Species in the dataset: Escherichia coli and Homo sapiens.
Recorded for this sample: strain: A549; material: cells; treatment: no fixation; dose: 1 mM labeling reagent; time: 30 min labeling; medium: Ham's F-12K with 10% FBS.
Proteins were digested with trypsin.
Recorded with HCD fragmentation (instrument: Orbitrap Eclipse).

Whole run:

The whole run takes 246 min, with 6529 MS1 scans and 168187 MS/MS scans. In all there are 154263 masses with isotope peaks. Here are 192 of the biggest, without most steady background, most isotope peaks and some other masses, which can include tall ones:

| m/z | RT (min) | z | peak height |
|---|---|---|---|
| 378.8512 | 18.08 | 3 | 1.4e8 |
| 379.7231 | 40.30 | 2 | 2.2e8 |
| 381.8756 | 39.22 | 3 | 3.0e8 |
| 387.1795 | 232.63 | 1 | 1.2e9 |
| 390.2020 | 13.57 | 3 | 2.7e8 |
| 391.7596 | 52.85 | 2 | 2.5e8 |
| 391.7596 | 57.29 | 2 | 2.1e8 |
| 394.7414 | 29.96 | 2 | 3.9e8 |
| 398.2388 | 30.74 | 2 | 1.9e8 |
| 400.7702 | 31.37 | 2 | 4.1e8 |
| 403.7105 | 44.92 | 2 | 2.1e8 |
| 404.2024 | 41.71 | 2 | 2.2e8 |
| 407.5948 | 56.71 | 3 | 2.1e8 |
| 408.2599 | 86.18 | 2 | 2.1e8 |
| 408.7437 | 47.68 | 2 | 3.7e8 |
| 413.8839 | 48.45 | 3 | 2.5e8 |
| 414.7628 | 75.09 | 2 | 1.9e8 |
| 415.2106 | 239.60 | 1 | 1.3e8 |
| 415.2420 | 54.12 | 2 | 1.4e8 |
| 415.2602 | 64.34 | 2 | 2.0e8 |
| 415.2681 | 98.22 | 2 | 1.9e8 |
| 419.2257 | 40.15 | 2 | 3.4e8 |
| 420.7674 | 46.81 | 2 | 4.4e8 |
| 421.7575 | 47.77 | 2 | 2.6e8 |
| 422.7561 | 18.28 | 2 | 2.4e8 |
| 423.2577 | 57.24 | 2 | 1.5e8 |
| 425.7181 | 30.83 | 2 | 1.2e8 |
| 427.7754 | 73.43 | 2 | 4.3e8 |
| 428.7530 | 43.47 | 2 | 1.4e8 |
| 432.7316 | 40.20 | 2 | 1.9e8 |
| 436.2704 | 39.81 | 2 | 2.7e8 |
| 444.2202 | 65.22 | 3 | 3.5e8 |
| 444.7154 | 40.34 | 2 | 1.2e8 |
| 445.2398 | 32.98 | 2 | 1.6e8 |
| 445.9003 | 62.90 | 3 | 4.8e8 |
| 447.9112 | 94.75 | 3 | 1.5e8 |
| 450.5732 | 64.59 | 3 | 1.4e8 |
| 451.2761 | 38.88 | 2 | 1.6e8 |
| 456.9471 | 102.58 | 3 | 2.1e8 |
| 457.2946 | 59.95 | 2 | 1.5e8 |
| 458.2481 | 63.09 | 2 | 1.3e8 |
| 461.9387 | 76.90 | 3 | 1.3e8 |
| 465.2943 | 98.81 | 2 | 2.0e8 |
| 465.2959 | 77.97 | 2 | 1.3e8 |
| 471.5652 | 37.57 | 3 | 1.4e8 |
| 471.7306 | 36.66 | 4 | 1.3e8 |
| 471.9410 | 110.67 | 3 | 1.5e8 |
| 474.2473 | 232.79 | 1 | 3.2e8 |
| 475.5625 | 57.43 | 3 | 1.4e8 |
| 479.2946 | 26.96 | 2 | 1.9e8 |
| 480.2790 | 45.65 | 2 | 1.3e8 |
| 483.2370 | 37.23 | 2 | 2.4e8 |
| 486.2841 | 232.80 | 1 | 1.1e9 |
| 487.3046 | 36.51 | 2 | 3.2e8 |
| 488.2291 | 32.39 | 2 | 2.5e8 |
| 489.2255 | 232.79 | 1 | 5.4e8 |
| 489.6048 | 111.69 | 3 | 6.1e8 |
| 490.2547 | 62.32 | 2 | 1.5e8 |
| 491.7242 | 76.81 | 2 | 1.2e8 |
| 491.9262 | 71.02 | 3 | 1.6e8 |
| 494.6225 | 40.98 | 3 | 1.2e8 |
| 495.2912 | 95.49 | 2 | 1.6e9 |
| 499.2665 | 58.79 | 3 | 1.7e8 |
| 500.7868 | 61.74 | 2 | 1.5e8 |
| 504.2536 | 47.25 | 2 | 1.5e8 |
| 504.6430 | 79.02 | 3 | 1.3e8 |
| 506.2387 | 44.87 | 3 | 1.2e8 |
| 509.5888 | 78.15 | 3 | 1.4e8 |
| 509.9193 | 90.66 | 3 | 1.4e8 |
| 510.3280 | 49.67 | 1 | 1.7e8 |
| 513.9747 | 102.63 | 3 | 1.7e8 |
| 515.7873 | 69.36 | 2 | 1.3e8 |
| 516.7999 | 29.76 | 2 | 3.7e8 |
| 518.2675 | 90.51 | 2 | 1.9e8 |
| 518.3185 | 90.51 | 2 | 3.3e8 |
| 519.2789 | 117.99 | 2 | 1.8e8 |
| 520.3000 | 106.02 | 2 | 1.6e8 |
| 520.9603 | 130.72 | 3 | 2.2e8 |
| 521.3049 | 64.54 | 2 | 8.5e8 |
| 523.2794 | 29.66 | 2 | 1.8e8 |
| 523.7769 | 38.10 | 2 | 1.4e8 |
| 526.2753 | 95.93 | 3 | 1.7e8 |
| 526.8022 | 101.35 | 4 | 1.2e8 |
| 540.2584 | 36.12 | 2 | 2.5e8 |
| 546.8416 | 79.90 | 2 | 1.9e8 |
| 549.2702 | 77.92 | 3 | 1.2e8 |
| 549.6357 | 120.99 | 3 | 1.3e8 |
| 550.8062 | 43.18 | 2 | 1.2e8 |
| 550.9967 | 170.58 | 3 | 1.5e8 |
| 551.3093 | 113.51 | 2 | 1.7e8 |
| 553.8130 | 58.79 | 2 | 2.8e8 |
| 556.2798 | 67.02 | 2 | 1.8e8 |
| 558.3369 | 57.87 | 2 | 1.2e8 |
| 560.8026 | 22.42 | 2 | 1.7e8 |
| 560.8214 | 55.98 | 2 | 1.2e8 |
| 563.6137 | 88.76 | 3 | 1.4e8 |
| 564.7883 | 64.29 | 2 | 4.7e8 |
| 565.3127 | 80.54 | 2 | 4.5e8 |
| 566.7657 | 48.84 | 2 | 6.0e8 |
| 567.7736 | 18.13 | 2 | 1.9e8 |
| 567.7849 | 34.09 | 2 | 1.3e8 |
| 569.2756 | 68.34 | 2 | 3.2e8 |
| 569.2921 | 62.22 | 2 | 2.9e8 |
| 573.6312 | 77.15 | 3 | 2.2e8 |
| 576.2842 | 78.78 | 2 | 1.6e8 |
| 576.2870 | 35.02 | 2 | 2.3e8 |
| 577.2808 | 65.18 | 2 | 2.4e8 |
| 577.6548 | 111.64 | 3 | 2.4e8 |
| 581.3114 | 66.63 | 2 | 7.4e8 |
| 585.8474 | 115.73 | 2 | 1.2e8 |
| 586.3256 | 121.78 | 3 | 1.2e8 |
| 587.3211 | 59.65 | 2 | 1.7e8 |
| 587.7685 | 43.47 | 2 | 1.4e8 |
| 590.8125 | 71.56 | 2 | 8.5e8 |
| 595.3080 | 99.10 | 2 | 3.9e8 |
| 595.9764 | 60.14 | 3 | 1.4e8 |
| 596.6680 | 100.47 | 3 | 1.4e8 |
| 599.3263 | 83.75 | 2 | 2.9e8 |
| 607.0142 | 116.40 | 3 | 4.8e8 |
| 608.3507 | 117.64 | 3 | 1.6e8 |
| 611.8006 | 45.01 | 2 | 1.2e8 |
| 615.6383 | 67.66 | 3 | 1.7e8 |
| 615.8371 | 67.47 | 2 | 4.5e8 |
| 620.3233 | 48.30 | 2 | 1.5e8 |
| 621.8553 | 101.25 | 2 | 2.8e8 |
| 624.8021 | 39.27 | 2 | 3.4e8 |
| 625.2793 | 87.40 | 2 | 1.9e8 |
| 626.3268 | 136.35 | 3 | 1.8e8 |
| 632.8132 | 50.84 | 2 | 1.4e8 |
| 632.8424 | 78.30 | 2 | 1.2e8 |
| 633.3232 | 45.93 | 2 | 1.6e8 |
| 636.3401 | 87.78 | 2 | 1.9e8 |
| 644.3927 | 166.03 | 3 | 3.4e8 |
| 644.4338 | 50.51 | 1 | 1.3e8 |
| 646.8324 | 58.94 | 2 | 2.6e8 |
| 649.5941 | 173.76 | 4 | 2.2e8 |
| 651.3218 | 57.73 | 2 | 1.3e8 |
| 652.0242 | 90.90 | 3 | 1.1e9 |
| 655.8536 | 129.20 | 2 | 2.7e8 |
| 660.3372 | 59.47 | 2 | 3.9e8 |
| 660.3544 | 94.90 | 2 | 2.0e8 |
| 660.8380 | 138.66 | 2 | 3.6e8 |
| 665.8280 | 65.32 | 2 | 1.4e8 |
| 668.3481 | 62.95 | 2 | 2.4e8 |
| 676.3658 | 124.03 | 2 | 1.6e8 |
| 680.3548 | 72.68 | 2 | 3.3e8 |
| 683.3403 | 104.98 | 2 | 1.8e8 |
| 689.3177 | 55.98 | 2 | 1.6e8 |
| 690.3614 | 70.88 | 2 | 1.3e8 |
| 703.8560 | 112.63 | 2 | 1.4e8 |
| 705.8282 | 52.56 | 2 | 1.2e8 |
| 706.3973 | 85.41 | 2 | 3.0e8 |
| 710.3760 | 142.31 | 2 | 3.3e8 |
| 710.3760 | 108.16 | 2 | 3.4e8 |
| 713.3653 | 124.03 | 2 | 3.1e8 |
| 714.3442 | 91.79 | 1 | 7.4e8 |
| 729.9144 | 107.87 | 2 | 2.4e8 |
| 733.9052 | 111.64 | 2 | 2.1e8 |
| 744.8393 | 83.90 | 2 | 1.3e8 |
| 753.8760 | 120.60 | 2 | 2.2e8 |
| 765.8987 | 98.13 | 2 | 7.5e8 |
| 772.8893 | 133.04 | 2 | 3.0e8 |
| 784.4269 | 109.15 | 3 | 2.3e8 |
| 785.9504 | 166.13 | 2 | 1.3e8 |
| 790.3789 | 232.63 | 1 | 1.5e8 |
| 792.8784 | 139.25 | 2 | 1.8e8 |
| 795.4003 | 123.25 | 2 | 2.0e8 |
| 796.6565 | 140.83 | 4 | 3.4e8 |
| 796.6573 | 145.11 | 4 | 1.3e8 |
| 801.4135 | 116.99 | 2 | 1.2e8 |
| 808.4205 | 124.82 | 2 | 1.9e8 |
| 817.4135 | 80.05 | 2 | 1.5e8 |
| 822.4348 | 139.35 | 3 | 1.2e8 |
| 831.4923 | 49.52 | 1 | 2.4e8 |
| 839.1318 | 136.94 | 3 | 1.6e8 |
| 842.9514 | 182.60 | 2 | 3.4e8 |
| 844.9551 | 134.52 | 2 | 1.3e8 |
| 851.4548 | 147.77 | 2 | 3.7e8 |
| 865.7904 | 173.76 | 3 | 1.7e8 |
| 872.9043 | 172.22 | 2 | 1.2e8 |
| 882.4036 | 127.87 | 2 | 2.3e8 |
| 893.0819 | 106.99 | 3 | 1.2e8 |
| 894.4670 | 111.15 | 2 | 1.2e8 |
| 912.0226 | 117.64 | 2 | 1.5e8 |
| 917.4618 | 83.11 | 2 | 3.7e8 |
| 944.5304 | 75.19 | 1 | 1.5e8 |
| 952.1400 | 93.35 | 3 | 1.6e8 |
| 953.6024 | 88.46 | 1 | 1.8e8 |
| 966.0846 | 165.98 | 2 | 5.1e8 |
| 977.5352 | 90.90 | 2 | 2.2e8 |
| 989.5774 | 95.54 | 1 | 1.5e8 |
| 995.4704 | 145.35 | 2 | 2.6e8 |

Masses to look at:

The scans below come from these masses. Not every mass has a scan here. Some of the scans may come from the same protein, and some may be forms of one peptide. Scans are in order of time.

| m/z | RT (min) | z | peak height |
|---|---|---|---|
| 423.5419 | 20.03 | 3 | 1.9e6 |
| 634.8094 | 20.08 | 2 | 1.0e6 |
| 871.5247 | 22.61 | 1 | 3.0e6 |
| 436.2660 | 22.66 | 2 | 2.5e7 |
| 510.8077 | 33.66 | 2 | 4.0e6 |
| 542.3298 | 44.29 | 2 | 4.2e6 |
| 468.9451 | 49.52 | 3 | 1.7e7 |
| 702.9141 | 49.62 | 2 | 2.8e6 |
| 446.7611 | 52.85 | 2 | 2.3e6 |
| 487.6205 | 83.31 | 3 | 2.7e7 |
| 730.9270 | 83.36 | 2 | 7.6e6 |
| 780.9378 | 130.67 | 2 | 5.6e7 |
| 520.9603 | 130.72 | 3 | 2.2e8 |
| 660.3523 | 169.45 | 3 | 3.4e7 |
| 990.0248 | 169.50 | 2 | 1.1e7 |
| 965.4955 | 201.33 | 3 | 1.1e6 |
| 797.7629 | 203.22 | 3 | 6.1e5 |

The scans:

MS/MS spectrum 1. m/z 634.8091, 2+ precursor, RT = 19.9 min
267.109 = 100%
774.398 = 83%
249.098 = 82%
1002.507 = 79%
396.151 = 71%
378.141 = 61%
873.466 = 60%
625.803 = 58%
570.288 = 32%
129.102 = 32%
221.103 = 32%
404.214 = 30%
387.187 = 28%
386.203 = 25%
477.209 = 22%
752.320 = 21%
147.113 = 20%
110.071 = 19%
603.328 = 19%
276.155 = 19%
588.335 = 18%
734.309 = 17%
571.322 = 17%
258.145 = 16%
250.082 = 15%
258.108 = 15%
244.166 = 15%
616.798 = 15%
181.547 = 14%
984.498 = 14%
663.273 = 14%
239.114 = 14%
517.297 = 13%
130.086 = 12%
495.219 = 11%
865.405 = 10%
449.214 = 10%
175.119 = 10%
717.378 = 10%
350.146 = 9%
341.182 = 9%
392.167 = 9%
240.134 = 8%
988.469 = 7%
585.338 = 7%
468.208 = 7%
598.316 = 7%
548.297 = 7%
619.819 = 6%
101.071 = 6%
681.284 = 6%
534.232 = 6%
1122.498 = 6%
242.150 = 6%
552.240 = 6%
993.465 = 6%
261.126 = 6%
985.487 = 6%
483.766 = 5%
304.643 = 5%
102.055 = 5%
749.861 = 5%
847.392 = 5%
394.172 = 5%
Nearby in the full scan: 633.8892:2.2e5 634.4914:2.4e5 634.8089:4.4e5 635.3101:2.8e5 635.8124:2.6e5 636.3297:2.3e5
Annotated peaks:
y1+	147.11
y2+	276.16
y3+	404.21
y4+	517.30
y5+	588.34
y6+	717.38
y7+	774.40
y8+	873.47
y9+	1002.51
y10++	570.29
b2+	267.11
b3+	396.15
b4+	495.22
b5+	552.24
b6+	681.28
b7+	752.32
b8+	865.41
b9+	993.47
b10+	1122.50
y1-H2O+	129.10
y1-NH3+	130.09
y2-H2O+	258.15
y3-H2O+	386.20
y3-NH3+	387.19
y9-H2O+	984.50
y9-NH3+	985.49
b2-H2O+	249.10
b3-H2O+	378.14
b4-H2O+	477.21
b5-H2O+	534.23
b6-H2O+	663.27
b7-H2O+	734.31
b8-H2O+	847.39
a1+	102.06
a2+	239.11
precursor-H2O++	625.80
IQ internal	242.15
QE internal	258.11
Q immonium	101.07
H immonium	110.07
What it could be:
* EHEVGEAIQEK - 99%
From: Aldo-keto reductase family 1 member B10 (AKR1B10, O60218)

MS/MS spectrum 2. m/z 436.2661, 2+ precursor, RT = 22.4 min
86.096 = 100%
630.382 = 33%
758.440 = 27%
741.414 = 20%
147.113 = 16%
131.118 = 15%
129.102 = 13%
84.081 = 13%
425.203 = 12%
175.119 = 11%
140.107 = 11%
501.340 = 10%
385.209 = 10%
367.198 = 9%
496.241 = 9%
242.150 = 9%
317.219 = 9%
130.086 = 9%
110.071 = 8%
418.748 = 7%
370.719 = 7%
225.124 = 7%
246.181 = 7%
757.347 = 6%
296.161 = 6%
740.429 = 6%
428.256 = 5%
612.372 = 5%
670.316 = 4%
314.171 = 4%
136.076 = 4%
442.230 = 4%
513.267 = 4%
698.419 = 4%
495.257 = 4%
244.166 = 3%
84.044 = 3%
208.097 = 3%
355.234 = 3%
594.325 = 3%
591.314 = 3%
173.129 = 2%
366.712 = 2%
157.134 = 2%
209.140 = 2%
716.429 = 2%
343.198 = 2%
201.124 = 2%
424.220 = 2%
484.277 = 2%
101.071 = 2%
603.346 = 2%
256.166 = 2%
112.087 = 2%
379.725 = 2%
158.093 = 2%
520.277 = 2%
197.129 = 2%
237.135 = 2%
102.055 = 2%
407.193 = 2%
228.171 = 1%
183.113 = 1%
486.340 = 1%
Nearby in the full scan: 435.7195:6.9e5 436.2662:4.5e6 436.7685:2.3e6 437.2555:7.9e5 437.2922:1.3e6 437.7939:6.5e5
Annotated peaks:
y1+	147.11
y2+	246.18
y3+	317.22
y4+	501.34
y5+	630.38
y6+	758.44
y6++	379.73
b2+	242.15
y1-H2O+	129.10
y1-NH3+	130.09
y2-H2O+	228.17
y5-H2O+	612.37
y6-H2O+	740.43
y6-NH3+	741.41
y6-H2O++	370.72
b2-NH3+	225.12
a3+	343.20
K[Propionyl]A internal	256.17
EK[Propionyl]-H2O internal	296.16
EK[Propionyl] internal	314.17
K[Propionyl]AV internal	355.23
EK[Propionyl]A-H2O internal	367.20
EK[Propionyl]A internal	385.21
QEK[Propionyl]-H2O internal	424.22
QEK[Propionyl] internal	442.23
EK[Propionyl]AV internal	484.28
QEK[Propionyl]A internal	513.27
E-H2O immonium	84.04
K-NH3 immonium	84.08
L/I immonium	86.10
Q immonium	101.07
E immonium	102.06
What it could be:
* IQEK[Propionyl]AVK - 90%
From: Aldo-keto reductase family 1 member B10 (AKR1B10, O60218)

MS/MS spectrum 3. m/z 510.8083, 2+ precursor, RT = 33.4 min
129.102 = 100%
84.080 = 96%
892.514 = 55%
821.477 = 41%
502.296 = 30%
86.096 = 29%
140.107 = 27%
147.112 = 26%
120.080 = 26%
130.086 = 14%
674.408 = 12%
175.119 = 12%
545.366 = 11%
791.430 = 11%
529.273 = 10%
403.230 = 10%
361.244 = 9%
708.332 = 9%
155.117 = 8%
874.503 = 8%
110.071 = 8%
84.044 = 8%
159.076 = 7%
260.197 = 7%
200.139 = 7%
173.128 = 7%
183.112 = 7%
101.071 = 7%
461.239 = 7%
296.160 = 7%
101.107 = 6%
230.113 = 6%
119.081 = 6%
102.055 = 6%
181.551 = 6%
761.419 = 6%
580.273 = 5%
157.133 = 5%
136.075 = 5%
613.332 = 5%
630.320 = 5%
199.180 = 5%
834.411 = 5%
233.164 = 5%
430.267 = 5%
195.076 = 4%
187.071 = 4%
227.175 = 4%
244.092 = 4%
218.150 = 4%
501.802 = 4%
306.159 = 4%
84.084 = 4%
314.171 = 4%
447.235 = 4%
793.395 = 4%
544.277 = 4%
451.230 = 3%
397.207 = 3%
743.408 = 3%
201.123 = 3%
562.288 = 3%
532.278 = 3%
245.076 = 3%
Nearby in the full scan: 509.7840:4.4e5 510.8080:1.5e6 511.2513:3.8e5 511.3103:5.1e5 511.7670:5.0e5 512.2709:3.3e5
Annotated peaks:
y1+	147.11
y2+	260.20
y3+	361.24
y4+	545.37
y5+	674.41
y6+	821.48
y7+	892.51
b2+	200.14
b6+	761.42
b7+	874.50
y1-H2O+	129.10
y1-NH3+	130.09
b2-NH3+	183.11
b4-NH3++	230.11
b6-H2O+	743.41
a1+	101.11
precursor-H2O++	501.80
precursor-NH3++	502.30
EK[Propionyl]-H2O internal	296.16
EK[Propionyl] internal	314.17
FEK[Propionyl] internal	461.24
AFEK[Propionyl] internal	532.28
FEK[Propionyl]T internal	562.29
E-H2O immonium	84.04
K-NH3 immonium	84.08
L/I immonium	86.10
E immonium	102.06
F immonium	120.08
What it could be:
* KAFEK[Propionyl]TLK - 90%
From: Aldo-keto reductase family 1 member B10 (AKR1B10, O60218) (or a close relative)

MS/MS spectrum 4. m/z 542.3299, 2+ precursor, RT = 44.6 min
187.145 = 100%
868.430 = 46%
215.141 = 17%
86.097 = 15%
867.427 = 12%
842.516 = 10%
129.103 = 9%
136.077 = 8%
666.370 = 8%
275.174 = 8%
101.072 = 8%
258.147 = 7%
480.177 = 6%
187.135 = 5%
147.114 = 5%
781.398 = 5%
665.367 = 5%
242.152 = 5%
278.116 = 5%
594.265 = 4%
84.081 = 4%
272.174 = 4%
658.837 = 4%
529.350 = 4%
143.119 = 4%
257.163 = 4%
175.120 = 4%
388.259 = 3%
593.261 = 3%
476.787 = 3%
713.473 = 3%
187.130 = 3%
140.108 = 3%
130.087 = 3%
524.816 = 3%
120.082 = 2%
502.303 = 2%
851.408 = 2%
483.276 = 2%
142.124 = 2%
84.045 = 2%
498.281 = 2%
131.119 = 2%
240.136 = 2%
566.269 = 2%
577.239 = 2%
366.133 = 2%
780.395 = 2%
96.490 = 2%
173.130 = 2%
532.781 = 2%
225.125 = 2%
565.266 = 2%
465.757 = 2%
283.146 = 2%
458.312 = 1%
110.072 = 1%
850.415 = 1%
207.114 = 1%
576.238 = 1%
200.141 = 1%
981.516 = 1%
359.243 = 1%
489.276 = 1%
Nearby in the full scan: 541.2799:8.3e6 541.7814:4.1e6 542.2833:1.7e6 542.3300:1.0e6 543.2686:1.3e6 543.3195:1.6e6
Annotated peaks:
y1+	175.12
y2+	359.24
y3+	458.31
y4+	529.35
y5+	713.47
y6+	842.52
b2+	242.15
y7-H2O++	476.79
b2-NH3+	225.13
E-H2O immonium	84.05
L/I immonium	86.10
Q immonium	101.07
What it could be:
* IQEK[Propionyl]AVK[Propionyl]R - 40%
From: Aldo-keto reductase family 1 member B10 (AKR1B10, O60218), if the peptide is right

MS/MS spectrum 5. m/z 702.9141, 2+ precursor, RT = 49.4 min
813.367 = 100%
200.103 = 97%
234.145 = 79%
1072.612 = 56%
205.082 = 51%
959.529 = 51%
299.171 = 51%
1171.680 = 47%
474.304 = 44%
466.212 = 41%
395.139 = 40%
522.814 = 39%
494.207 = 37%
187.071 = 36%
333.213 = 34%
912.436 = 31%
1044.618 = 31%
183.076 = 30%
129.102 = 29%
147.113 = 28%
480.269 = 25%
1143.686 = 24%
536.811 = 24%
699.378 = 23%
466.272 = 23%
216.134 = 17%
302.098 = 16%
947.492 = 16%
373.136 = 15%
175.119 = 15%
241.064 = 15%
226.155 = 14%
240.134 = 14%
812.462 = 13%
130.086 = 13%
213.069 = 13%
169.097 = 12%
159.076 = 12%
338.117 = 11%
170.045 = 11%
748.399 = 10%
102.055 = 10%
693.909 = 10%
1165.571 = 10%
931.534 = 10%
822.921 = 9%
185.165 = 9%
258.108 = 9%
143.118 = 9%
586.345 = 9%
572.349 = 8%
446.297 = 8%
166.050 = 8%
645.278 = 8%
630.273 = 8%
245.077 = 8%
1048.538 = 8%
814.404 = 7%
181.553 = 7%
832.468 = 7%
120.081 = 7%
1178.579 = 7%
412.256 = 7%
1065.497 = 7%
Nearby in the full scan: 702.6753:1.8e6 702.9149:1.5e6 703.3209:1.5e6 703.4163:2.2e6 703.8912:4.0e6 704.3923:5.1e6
Annotated peaks:
y1+	147.11
y2+	234.15
y3+	333.21
y4+	446.30
b6+	699.38
b7+	812.46
b8+	959.53
b8++	480.27
b9+	1072.61
b9++	536.81
b10+	1171.68
b10++	586.35
y1-H2O+	129.10
y1-NH3+	130.09
y2-H2O+	216.13
a2+	143.12
a8+	931.53
a9+	1044.62
a10+	1143.69
precursor-H2O++	693.91
E immonium	102.06
F immonium	120.08
What it could be:
* AVKREDLFIVSK - 99%
From: Aldo-keto reductase family 1 member B10 (AKR1B10, O60218)

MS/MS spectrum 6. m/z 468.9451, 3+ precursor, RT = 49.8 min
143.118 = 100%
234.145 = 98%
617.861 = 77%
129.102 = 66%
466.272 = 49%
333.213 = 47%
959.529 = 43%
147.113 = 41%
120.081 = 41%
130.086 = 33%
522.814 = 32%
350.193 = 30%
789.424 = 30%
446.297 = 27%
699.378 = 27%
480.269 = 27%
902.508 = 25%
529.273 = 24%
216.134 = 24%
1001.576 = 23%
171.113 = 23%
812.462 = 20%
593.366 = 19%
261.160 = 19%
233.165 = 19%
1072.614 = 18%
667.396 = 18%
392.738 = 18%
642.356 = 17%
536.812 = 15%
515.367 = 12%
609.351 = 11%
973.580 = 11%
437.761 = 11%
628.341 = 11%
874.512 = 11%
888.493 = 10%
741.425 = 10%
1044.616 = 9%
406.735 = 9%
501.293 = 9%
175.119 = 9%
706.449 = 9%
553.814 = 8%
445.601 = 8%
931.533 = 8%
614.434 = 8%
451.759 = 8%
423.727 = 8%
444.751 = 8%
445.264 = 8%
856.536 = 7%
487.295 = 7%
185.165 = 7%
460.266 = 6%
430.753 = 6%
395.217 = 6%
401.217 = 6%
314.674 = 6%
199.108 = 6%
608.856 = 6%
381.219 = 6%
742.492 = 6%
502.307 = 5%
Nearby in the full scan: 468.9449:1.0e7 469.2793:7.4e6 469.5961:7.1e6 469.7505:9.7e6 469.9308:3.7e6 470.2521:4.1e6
The same neutral mass as scan 5, at another charge and at about the same time. Recurring here: that scan's b8+, b8++, b9+, b9++, y1+, y2+, y3+ and y4+.
Annotated peaks:
y1+	147.11
y2+	234.15
y3+	333.21
y4+	446.30
y5+	593.37
y6+	706.45
y9++	553.81
y10++	617.86
y11++	667.40
y11+++	445.26
b2+	171.11
b6+	699.38
b6++	350.19
b7+	812.46
b7++	406.74
b8+	959.53
b8++	480.27
b9+	1072.61
b9++	536.81
y1-H2O+	129.10
y1-NH3+	130.09
y2-H2O+	216.13
y10-H2O++	608.86
y10-NH3++	609.35
a2+	143.12
a8+	931.53
a9+	1044.62
LF-CO internal	233.17
LF internal	261.16
KRED internal	529.27
F immonium	120.08
y11+++ iso1	445.60
What it could be:
* AVKREDLFIVSK - 99%
From: Aldo-keto reductase family 1 member B10 (AKR1B10, O60218)
Looks chimeric with: TNSTFNQVVLKR (3+, m/z 469.60): y1+ 175.12, y4+ 515.37, y5+ 614.43, y6+ 742.49, y7+ 856.54

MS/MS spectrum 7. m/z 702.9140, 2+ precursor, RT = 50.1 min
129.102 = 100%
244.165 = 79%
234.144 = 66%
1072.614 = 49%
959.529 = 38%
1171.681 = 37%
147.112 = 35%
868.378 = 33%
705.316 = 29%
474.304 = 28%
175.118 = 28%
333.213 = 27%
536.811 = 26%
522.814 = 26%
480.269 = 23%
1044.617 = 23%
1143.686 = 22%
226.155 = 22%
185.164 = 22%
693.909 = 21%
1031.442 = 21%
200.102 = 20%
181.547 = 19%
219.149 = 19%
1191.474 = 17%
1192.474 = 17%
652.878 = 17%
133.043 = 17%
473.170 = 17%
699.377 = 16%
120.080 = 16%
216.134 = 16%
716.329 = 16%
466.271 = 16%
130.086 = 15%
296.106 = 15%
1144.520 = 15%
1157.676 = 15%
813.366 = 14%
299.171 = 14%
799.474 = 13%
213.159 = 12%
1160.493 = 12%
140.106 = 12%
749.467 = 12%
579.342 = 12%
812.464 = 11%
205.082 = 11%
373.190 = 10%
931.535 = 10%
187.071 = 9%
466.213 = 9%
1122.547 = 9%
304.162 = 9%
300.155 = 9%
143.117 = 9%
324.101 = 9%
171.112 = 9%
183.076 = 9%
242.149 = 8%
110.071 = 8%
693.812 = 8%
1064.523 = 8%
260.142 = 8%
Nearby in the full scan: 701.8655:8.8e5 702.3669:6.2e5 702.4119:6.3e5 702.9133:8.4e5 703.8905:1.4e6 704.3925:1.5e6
Same neutral mass as scan 6, at another charge and at about the same time. Shared peaks include that scan's b7+, b8+, b8++, b9+, b9++, y1+, y2+ and y3+.
Annotated peaks:
y1+	147.11
y2+	234.14
y3+	333.21
b2+	171.11
b6+	699.38
b7+	812.46
b8+	959.53
b8++	480.27
b9+	1072.61
b9++	536.81
b10+	1171.68
y1-H2O+	129.10
y1-NH3+	130.09
y2-H2O+	216.13
a2+	143.12
a8+	931.54
a9+	1044.62
a10+	1143.69
precursor-H2O++	693.91
F immonium	120.08
What it could be:
* AVKREDLFIVSK - 99%
From: Aldo-keto reductase family 1 member B10 (AKR1B10, O60218)

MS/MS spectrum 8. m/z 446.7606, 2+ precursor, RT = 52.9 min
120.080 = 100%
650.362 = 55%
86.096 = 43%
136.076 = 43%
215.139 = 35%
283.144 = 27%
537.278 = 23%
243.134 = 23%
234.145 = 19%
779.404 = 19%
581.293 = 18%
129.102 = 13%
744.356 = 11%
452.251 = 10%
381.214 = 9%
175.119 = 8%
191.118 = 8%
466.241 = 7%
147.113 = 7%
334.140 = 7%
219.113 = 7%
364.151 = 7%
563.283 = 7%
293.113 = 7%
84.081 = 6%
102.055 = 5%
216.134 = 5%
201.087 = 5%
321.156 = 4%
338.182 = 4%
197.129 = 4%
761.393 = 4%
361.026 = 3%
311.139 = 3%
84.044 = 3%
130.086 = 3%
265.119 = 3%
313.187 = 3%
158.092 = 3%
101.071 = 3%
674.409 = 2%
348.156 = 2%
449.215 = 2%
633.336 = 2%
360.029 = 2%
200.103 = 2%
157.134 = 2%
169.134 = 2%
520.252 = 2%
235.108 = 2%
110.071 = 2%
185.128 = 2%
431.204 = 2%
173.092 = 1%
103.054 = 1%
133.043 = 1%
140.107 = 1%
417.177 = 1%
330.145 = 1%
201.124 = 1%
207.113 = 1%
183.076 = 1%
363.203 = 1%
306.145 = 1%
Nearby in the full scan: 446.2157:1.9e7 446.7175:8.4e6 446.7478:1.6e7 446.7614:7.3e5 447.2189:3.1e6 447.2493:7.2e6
Annotated peaks:
y1+	147.11
y5+	674.41
b2+	219.11
b3+	348.16
y1-H2O+	129.10
y1-NH3+	130.09
b3-H2O+	330.15
a2+	191.12
E-H2O immonium	84.04
K-NH3 immonium	84.08
L/I immonium	86.10
E immonium	102.06
F immonium	120.08
What it could be:
* AFEK[Propionyl]TLK - 30%
From: Aldo-keto reductase family 1 member B10 (AKR1B10, O60218) (or a close relative), if the peptide is right

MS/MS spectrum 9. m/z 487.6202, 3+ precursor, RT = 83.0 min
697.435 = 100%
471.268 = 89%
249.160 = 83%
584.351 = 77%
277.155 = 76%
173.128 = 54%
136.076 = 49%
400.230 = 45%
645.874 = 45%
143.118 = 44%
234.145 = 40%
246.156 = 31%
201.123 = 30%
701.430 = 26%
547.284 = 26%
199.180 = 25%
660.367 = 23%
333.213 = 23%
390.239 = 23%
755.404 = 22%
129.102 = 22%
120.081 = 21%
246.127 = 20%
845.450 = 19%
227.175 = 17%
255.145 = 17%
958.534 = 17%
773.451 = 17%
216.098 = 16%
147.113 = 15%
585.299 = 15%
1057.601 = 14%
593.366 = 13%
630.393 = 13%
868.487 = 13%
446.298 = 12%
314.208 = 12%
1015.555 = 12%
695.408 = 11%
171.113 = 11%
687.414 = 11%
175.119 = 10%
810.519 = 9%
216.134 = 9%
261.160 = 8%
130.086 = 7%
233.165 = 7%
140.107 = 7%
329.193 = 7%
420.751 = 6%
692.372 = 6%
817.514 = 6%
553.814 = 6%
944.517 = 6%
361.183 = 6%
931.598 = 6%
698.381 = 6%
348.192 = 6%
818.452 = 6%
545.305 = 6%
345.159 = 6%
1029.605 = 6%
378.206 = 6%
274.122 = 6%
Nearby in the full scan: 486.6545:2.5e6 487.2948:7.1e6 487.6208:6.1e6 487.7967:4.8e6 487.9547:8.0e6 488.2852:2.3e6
Compared with scan 5, this peptide measures about 56.03 Da heavier. Shared peaks include scan 5's y1+, y2+, y3+ and y4+. Shifted by that mass: that scan's b6+ to 755.40, b7+ to 868.49, b8+ to 1015.56.
Annotated peaks:
y1+	147.11
y2+	234.15
y3+	333.21
y4+	446.30
y5+	593.37
y9++	553.81
y10++	645.87
y11++	695.41
b2+	171.11
b6+	755.40
b6++	378.21
b7+	868.49
b8+	1015.56
y1-H2O+	129.10
y1-NH3+	130.09
y2-H2O+	216.13
y9-NH3++	545.31
a2+	143.12
K[Propionyl]RED internal	585.30
F immonium	120.08
What it could be:
* AVK[Propionyl]REDLFIVSK - 90%
From: Aldo-keto reductase family 1 member B10 (AKR1B10, O60218)

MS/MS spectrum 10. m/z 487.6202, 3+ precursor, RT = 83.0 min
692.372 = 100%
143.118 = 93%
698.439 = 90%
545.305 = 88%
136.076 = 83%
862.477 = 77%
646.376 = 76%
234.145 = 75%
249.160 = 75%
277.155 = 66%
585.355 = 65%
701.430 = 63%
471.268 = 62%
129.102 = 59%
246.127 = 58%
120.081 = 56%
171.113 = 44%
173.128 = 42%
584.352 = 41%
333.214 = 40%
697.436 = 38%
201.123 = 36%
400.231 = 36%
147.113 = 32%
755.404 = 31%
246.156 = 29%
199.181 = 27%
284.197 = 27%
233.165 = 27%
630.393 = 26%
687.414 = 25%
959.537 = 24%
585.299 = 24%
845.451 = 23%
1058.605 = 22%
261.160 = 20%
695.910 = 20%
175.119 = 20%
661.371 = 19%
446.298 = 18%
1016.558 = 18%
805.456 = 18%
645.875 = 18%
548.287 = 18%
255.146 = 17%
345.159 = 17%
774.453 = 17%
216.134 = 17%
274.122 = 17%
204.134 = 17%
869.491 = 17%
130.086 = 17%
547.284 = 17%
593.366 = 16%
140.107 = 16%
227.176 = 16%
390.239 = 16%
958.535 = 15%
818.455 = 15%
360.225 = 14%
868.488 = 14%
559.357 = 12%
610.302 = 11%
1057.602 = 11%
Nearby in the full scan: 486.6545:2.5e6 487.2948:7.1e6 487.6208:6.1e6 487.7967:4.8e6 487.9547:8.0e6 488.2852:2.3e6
The same precursor as scan 9 and at about the same time. Shared peaks include that scan's b6+, b7+, y1+, y2+, y3+, y4+, y5+ and y10++.
Annotated peaks:
y1+	147.11
y2+	234.15
y3+	333.21
y4+	446.30
y5+	593.37
y10++	645.88
b2+	171.11
b6+	755.40
b7+	868.49
y1-H2O+	129.10
y1-NH3+	130.09
y2-H2O+	216.13
y9-NH3++	545.31
a2+	143.12
FIV internal	360.23
K[Propionyl]RED internal	585.30
F immonium	120.08
What it could be:
* AVK[Propionyl]REDLFIVSK - 85%
From: Aldo-keto reductase family 1 member B10 (AKR1B10, O60218)

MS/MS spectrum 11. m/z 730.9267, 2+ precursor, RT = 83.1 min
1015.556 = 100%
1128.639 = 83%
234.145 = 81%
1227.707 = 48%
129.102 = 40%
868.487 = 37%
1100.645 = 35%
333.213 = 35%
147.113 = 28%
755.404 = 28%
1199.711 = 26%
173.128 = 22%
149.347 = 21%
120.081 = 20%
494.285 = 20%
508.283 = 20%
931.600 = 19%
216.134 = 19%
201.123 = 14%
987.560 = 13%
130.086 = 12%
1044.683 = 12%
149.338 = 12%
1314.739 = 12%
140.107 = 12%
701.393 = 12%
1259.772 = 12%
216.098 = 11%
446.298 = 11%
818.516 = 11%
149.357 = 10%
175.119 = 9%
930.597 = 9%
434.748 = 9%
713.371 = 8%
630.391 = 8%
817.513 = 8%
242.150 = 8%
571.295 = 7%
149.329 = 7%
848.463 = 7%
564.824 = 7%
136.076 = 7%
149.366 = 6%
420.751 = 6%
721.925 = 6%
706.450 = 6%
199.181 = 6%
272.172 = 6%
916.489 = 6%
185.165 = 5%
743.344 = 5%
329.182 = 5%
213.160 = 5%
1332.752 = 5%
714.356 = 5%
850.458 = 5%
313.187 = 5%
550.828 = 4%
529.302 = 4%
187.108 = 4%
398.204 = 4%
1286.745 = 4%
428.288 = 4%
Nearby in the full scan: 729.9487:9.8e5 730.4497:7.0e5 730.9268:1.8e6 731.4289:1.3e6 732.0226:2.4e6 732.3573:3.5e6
The same neutral mass as scan 9, at another charge and at about the same time. Recurring here: that scan's b6+, b7+, b8+, y1+, y2+, y3+ and y4+.
Annotated peaks:
y1+	147.11
y2+	234.15
y3+	333.21
y4+	446.30
y6+	706.45
b6+	755.40
b7+	868.49
b7++	434.75
b8+	1015.56
b8++	508.28
b9+	1128.64
b9++	564.82
b10+	1227.71
b11+	1314.74
y1-H2O+	129.10
y1-NH3+	130.09
y2-H2O+	216.13
y4-H2O+	428.29
a8+	987.56
a9+	1100.65
a10+	1199.71
a11+	1286.75
precursor-H2O++	721.93
IV-CO internal	185.17
VS internal	187.11
IV internal	213.16
F immonium	120.08
What it could be:
* AVK[Propionyl]REDLFIVSK - 85%
From: Aldo-keto reductase family 1 member B10 (AKR1B10, O60218)

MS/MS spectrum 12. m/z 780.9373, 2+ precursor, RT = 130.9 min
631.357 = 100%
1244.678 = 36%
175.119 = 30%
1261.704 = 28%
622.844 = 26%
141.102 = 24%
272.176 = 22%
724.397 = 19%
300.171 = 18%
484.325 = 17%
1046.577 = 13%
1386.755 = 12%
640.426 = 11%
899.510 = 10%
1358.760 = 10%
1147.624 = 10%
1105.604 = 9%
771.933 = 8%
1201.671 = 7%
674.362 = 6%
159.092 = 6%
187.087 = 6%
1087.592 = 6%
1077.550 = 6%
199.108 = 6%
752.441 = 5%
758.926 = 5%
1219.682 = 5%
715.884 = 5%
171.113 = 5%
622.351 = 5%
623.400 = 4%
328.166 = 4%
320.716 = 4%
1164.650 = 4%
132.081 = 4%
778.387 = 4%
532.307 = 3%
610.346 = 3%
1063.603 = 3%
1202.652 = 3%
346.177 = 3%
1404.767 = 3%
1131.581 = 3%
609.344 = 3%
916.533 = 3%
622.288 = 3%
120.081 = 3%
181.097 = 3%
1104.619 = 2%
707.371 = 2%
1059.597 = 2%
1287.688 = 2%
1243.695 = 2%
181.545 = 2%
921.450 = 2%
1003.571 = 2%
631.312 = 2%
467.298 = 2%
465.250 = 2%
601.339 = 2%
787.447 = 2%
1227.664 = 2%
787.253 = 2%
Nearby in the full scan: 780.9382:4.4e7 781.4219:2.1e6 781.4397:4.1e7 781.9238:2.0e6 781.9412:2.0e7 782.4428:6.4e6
Annotated peaks:
y1+	175.12
y4+	484.33
y5+	640.43
y7+	916.53
y8+	1063.60
y8++	532.31
y9+	1164.65
y10+	1261.70
y10++	631.36
y11++	724.40
b2+	300.17
b7+	921.45
b8+	1077.55
b10+	1287.69
b11+	1386.76
y4-NH3+	467.30
y5-NH3+	623.40
y6-NH3+	752.44
y7-NH3+	899.51
y8-NH3+	1046.58
y9-NH3+	1147.62
y10-H2O+	1243.70
y10-NH3+	1244.68
y10-H2O++	622.35
y10-NH3++	622.84
y11-NH3++	715.88
a2+	272.18
a11+	1358.76
precursor-H2O++	771.93
PT-CO internal	171.11
PT-H2O internal	181.10
PT internal	199.11
PTF-H2O internal	328.17
PTF internal	346.18
PTFFE internal	622.29
PTFFER internal	778.39
F immonium	120.08
W immonium	159.09
What it could be:
* LWPTFFERPLVR - 99%
From: Aldo-keto reductase family 1 member B10 (AKR1B10, O60218)

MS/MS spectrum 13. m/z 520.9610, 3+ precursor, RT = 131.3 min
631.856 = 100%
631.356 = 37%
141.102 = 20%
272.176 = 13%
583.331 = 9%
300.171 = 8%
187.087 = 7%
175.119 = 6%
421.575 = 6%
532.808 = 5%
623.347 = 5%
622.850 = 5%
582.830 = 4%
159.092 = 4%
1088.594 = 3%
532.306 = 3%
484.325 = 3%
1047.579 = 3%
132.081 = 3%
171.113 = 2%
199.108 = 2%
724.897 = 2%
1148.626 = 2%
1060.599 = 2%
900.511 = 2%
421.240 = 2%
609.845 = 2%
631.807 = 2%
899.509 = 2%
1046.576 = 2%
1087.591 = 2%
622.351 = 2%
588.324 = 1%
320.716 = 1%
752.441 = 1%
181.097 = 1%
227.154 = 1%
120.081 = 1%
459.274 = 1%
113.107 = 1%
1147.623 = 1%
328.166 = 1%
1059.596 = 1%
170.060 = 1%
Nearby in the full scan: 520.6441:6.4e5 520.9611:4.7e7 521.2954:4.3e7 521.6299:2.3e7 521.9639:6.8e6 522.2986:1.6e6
Same neutral mass as scan 12, at another charge and at about the same time. The peaks in common include scan 12's b2+, y1+, y4+, y8++ and y10++.
Annotated peaks:
y1+	175.12
y4+	484.33
y5++	320.72
y8++	532.31
y9++	582.83
y10++	631.36
y10+++	421.24
b2+	300.17
y6-NH3+	752.44
y7-NH3+	899.51
y8-NH3+	1046.58
y9-NH3+	1147.62
y10-H2O++	622.35
a2+	272.18
F immonium	120.08
W immonium	159.09
What it could be:
* LWPTFFERPLVR - 98%
From: Aldo-keto reductase family 1 member B10 (AKR1B10, O60218)

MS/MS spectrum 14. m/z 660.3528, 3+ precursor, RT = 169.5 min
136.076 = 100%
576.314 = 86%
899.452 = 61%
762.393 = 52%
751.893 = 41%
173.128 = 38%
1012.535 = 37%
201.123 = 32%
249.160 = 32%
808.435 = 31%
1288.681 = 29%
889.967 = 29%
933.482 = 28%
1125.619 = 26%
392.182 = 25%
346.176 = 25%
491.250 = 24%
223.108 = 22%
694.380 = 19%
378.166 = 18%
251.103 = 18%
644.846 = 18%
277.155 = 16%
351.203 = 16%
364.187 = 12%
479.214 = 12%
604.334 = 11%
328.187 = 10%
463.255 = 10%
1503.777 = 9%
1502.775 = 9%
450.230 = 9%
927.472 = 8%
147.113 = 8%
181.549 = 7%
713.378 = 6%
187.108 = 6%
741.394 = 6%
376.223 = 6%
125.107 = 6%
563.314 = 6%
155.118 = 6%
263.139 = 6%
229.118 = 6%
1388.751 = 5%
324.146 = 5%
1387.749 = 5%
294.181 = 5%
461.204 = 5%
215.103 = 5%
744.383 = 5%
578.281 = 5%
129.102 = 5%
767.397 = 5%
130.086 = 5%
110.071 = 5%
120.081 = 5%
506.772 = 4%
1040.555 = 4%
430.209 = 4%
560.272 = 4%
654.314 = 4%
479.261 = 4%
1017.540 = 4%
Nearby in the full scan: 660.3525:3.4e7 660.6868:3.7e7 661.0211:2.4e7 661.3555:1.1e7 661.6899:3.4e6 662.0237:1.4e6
Annotated peaks:
y1+	147.11
y2+	294.18
y3+	351.20
y4+	479.26
y5+	576.31
y6+	762.39
y7+	899.45
y7++	450.23
y8+	1012.54
y8++	506.77
y9+	1125.62
y9++	563.31
y10+	1288.68
y10++	644.85
y11+	1387.75
y11++	694.38
y12+	1502.78
y12++	751.89
y13++	808.44
y14++	889.97
y15++	933.48
b2+	201.12
b3+	364.19
y1-H2O+	129.10
y1-NH3+	130.09
y2-NH3+	277.16
b3-H2O+	346.18
a2+	173.13
DV-CO internal	187.11
DV internal	215.10
SY-CO internal	223.11
LD internal	229.12
SY internal	251.10
VY internal	263.14
HW internal	324.15
LDV internal	328.19
VYL internal	376.22
DVY internal	378.17
YLD internal	392.18
PQGF internal	430.21
SYLD internal	479.21
YLDV internal	491.25
H immonium	110.07
F immonium	120.08
Y immonium	136.08
y11+ iso1	1388.75
y12+ iso1	1503.78
What it could be:
* LSYLDVYLIHWPQGFK - 99%
From: Aldo-keto reductase family 1 member B10 (AKR1B10, O60218) (or a close relative)

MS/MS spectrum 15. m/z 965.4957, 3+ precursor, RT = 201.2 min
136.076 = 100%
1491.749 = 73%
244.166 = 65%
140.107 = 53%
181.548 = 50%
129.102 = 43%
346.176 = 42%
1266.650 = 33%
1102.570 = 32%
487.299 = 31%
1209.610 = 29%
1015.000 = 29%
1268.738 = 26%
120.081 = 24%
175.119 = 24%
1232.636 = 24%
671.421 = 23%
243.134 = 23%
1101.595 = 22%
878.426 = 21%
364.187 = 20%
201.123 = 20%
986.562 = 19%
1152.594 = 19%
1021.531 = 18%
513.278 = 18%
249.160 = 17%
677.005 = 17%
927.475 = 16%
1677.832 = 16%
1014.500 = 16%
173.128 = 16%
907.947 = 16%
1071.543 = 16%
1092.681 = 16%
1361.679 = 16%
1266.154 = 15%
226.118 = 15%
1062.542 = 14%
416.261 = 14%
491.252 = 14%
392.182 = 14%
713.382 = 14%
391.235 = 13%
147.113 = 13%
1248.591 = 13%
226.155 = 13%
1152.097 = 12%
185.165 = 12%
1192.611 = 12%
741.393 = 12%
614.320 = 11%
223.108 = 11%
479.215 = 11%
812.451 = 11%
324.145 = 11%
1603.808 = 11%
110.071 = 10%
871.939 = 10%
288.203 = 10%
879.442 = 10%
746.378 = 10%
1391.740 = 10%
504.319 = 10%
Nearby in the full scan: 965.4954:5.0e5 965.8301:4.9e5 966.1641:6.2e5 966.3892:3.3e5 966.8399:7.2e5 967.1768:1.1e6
Compared with scan 14, the neutral mass is about 915.43 Da heavier. Recurring here: that scan's b2+, b3+ and y1+. Moved by the same mass, divided by the ion's charge: that scan's y2+ to 1209.61 (y10+ here), y5+ to 1491.75 (y13+ here), y6+ to 1677.83 (y14+ here), y7++ to 907.95 (y15++ here), y10++ to 1102.57 (y18++ here).
Annotated peaks:
y1+	147.11
y2+	244.17
y3+	391.24
y4+	504.32
y8+	878.43
y9+	1062.54
y10+	1209.61
y13+	1491.75
y13++	746.38
y14+	1677.83
y15++	907.95
y18++	1102.57
y19++	1152.10
y21++	1266.15
b2+	201.12
b3+	364.19
y1-H2O+	129.10
y2-H2O+	226.16
b3-H2O+	346.18
a2+	173.13
PQ internal	226.12
HW internal	324.15
YLD internal	392.18
SYLD internal	479.22
YLDV internal	491.25
H immonium	110.07
F immonium	120.08
Y immonium	136.08
y19++ iso1	1152.59
y21++ iso1	1266.65
What it could be:
* LSYLDVYLIHWPQGFK[Propionyl]SGDDLFPK - 90%
From: Aldo-keto reductase family 1 member B10 (AKR1B10, O60218)

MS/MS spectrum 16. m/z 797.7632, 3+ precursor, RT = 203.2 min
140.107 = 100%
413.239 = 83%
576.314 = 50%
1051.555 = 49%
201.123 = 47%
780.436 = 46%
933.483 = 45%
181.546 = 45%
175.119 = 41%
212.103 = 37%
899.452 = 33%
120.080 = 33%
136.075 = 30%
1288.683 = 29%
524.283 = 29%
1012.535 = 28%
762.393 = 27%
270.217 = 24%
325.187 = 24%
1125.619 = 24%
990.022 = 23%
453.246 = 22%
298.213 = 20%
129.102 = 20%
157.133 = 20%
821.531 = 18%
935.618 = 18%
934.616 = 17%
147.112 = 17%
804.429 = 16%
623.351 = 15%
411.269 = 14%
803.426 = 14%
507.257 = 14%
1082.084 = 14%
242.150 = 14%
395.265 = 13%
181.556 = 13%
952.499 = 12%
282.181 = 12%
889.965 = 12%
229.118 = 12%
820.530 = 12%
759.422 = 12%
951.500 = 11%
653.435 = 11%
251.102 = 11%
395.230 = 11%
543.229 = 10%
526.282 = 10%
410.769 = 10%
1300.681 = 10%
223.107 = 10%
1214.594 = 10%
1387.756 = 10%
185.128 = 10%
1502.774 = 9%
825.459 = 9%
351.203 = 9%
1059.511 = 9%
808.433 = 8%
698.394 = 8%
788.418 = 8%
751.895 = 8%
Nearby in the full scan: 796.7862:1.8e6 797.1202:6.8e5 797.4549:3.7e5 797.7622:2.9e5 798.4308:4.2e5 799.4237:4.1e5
Relative to scan 14, this peptide measures about 412.23 Da heavier. Recurring here: that scan's y9+, y10+, y11+, y12+, y12++, y13++, y14++ and y15++.
Annotated peaks:
y1+	147.11
y3+	351.20
y5+	576.31
y6+	762.39
y7+	899.45
y8+	1012.54
y9+	1125.62
y10+	1288.68
y11+	1387.76
y12+	1502.77
y12++	751.90
y13++	808.43
y14++	889.97
y15++	933.48
y16++	990.02
y17++	1082.08
y18+++	759.42
b2+	229.12
b3+	413.24
y1-H2O+	129.10
b3-H2O+	395.23
a2+	201.12
SY-CO internal	223.11
SY internal	251.10
LK[Propionyl]-CO internal	270.22
LK[Propionyl] internal	298.21
F immonium	120.08
Y immonium	136.08
What it could be:
* DLK[Propionyl]LSYLDVYLIHWPQGFK - 90%
From: Aldo-keto reductase family 1 member B10 (AKR1B10, O60218) (or a close relative)

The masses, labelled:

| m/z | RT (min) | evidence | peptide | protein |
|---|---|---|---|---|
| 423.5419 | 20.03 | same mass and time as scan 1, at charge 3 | EHEVGEAIQEK | AKR1B10 |
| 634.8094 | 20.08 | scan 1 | EHEVGEAIQEK | AKR1B10 |
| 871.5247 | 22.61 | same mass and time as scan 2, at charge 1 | IQEK[Propionyl]AVK | AKR1B10 |
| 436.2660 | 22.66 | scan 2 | IQEK[Propionyl]AVK | AKR1B10 |
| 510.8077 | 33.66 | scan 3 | KAFEK[Propionyl]TLK | AKR1B10 (or a close relative) |
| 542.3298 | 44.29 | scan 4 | IQEK[Propionyl]AVK[Propionyl]R (only a guess) | AKR1B10, if the peptide is right |
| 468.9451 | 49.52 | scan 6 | AVKREDLFIVSK | AKR1B10 |
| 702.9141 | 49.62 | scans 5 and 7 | AVKREDLFIVSK | AKR1B10 |
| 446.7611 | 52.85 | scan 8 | AFEK[Propionyl]TLK (only a guess) | AKR1B10 (or a close relative), if the peptide is right |
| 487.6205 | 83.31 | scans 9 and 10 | AVK[Propionyl]REDLFIVSK | AKR1B10 |
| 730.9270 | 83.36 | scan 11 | AVK[Propionyl]REDLFIVSK | AKR1B10 |
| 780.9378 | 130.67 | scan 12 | LWPTFFERPLVR | AKR1B10 |
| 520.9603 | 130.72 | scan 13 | LWPTFFERPLVR | AKR1B10 |
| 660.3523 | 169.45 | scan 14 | LSYLDVYLIHWPQGFK | AKR1B10 (or a close relative) |
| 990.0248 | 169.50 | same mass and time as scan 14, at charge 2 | LSYLDVYLIHWPQGFK | AKR1B10 (or a close relative) |
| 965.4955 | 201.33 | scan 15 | LSYLDVYLIHWPQGFK[Propionyl]SGDDLFPK | AKR1B10 |
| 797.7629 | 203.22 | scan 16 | DLK[Propionyl]LSYLDVYLIHWPQGFK | AKR1B10 (or a close relative) |

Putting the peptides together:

- Scans 1, 2, 3, 5, 6, 7, 9, 10, 11, 12, 13, 14, 15 and 16: 8 peptides of Aldo-keto reductase family 1 member B10 (AKR1B10, O60218). These scans cover residues 52-125 of its 316 residues. 3 of the peptides could also come from a close relative. Scans 4 and 8 may belong here too.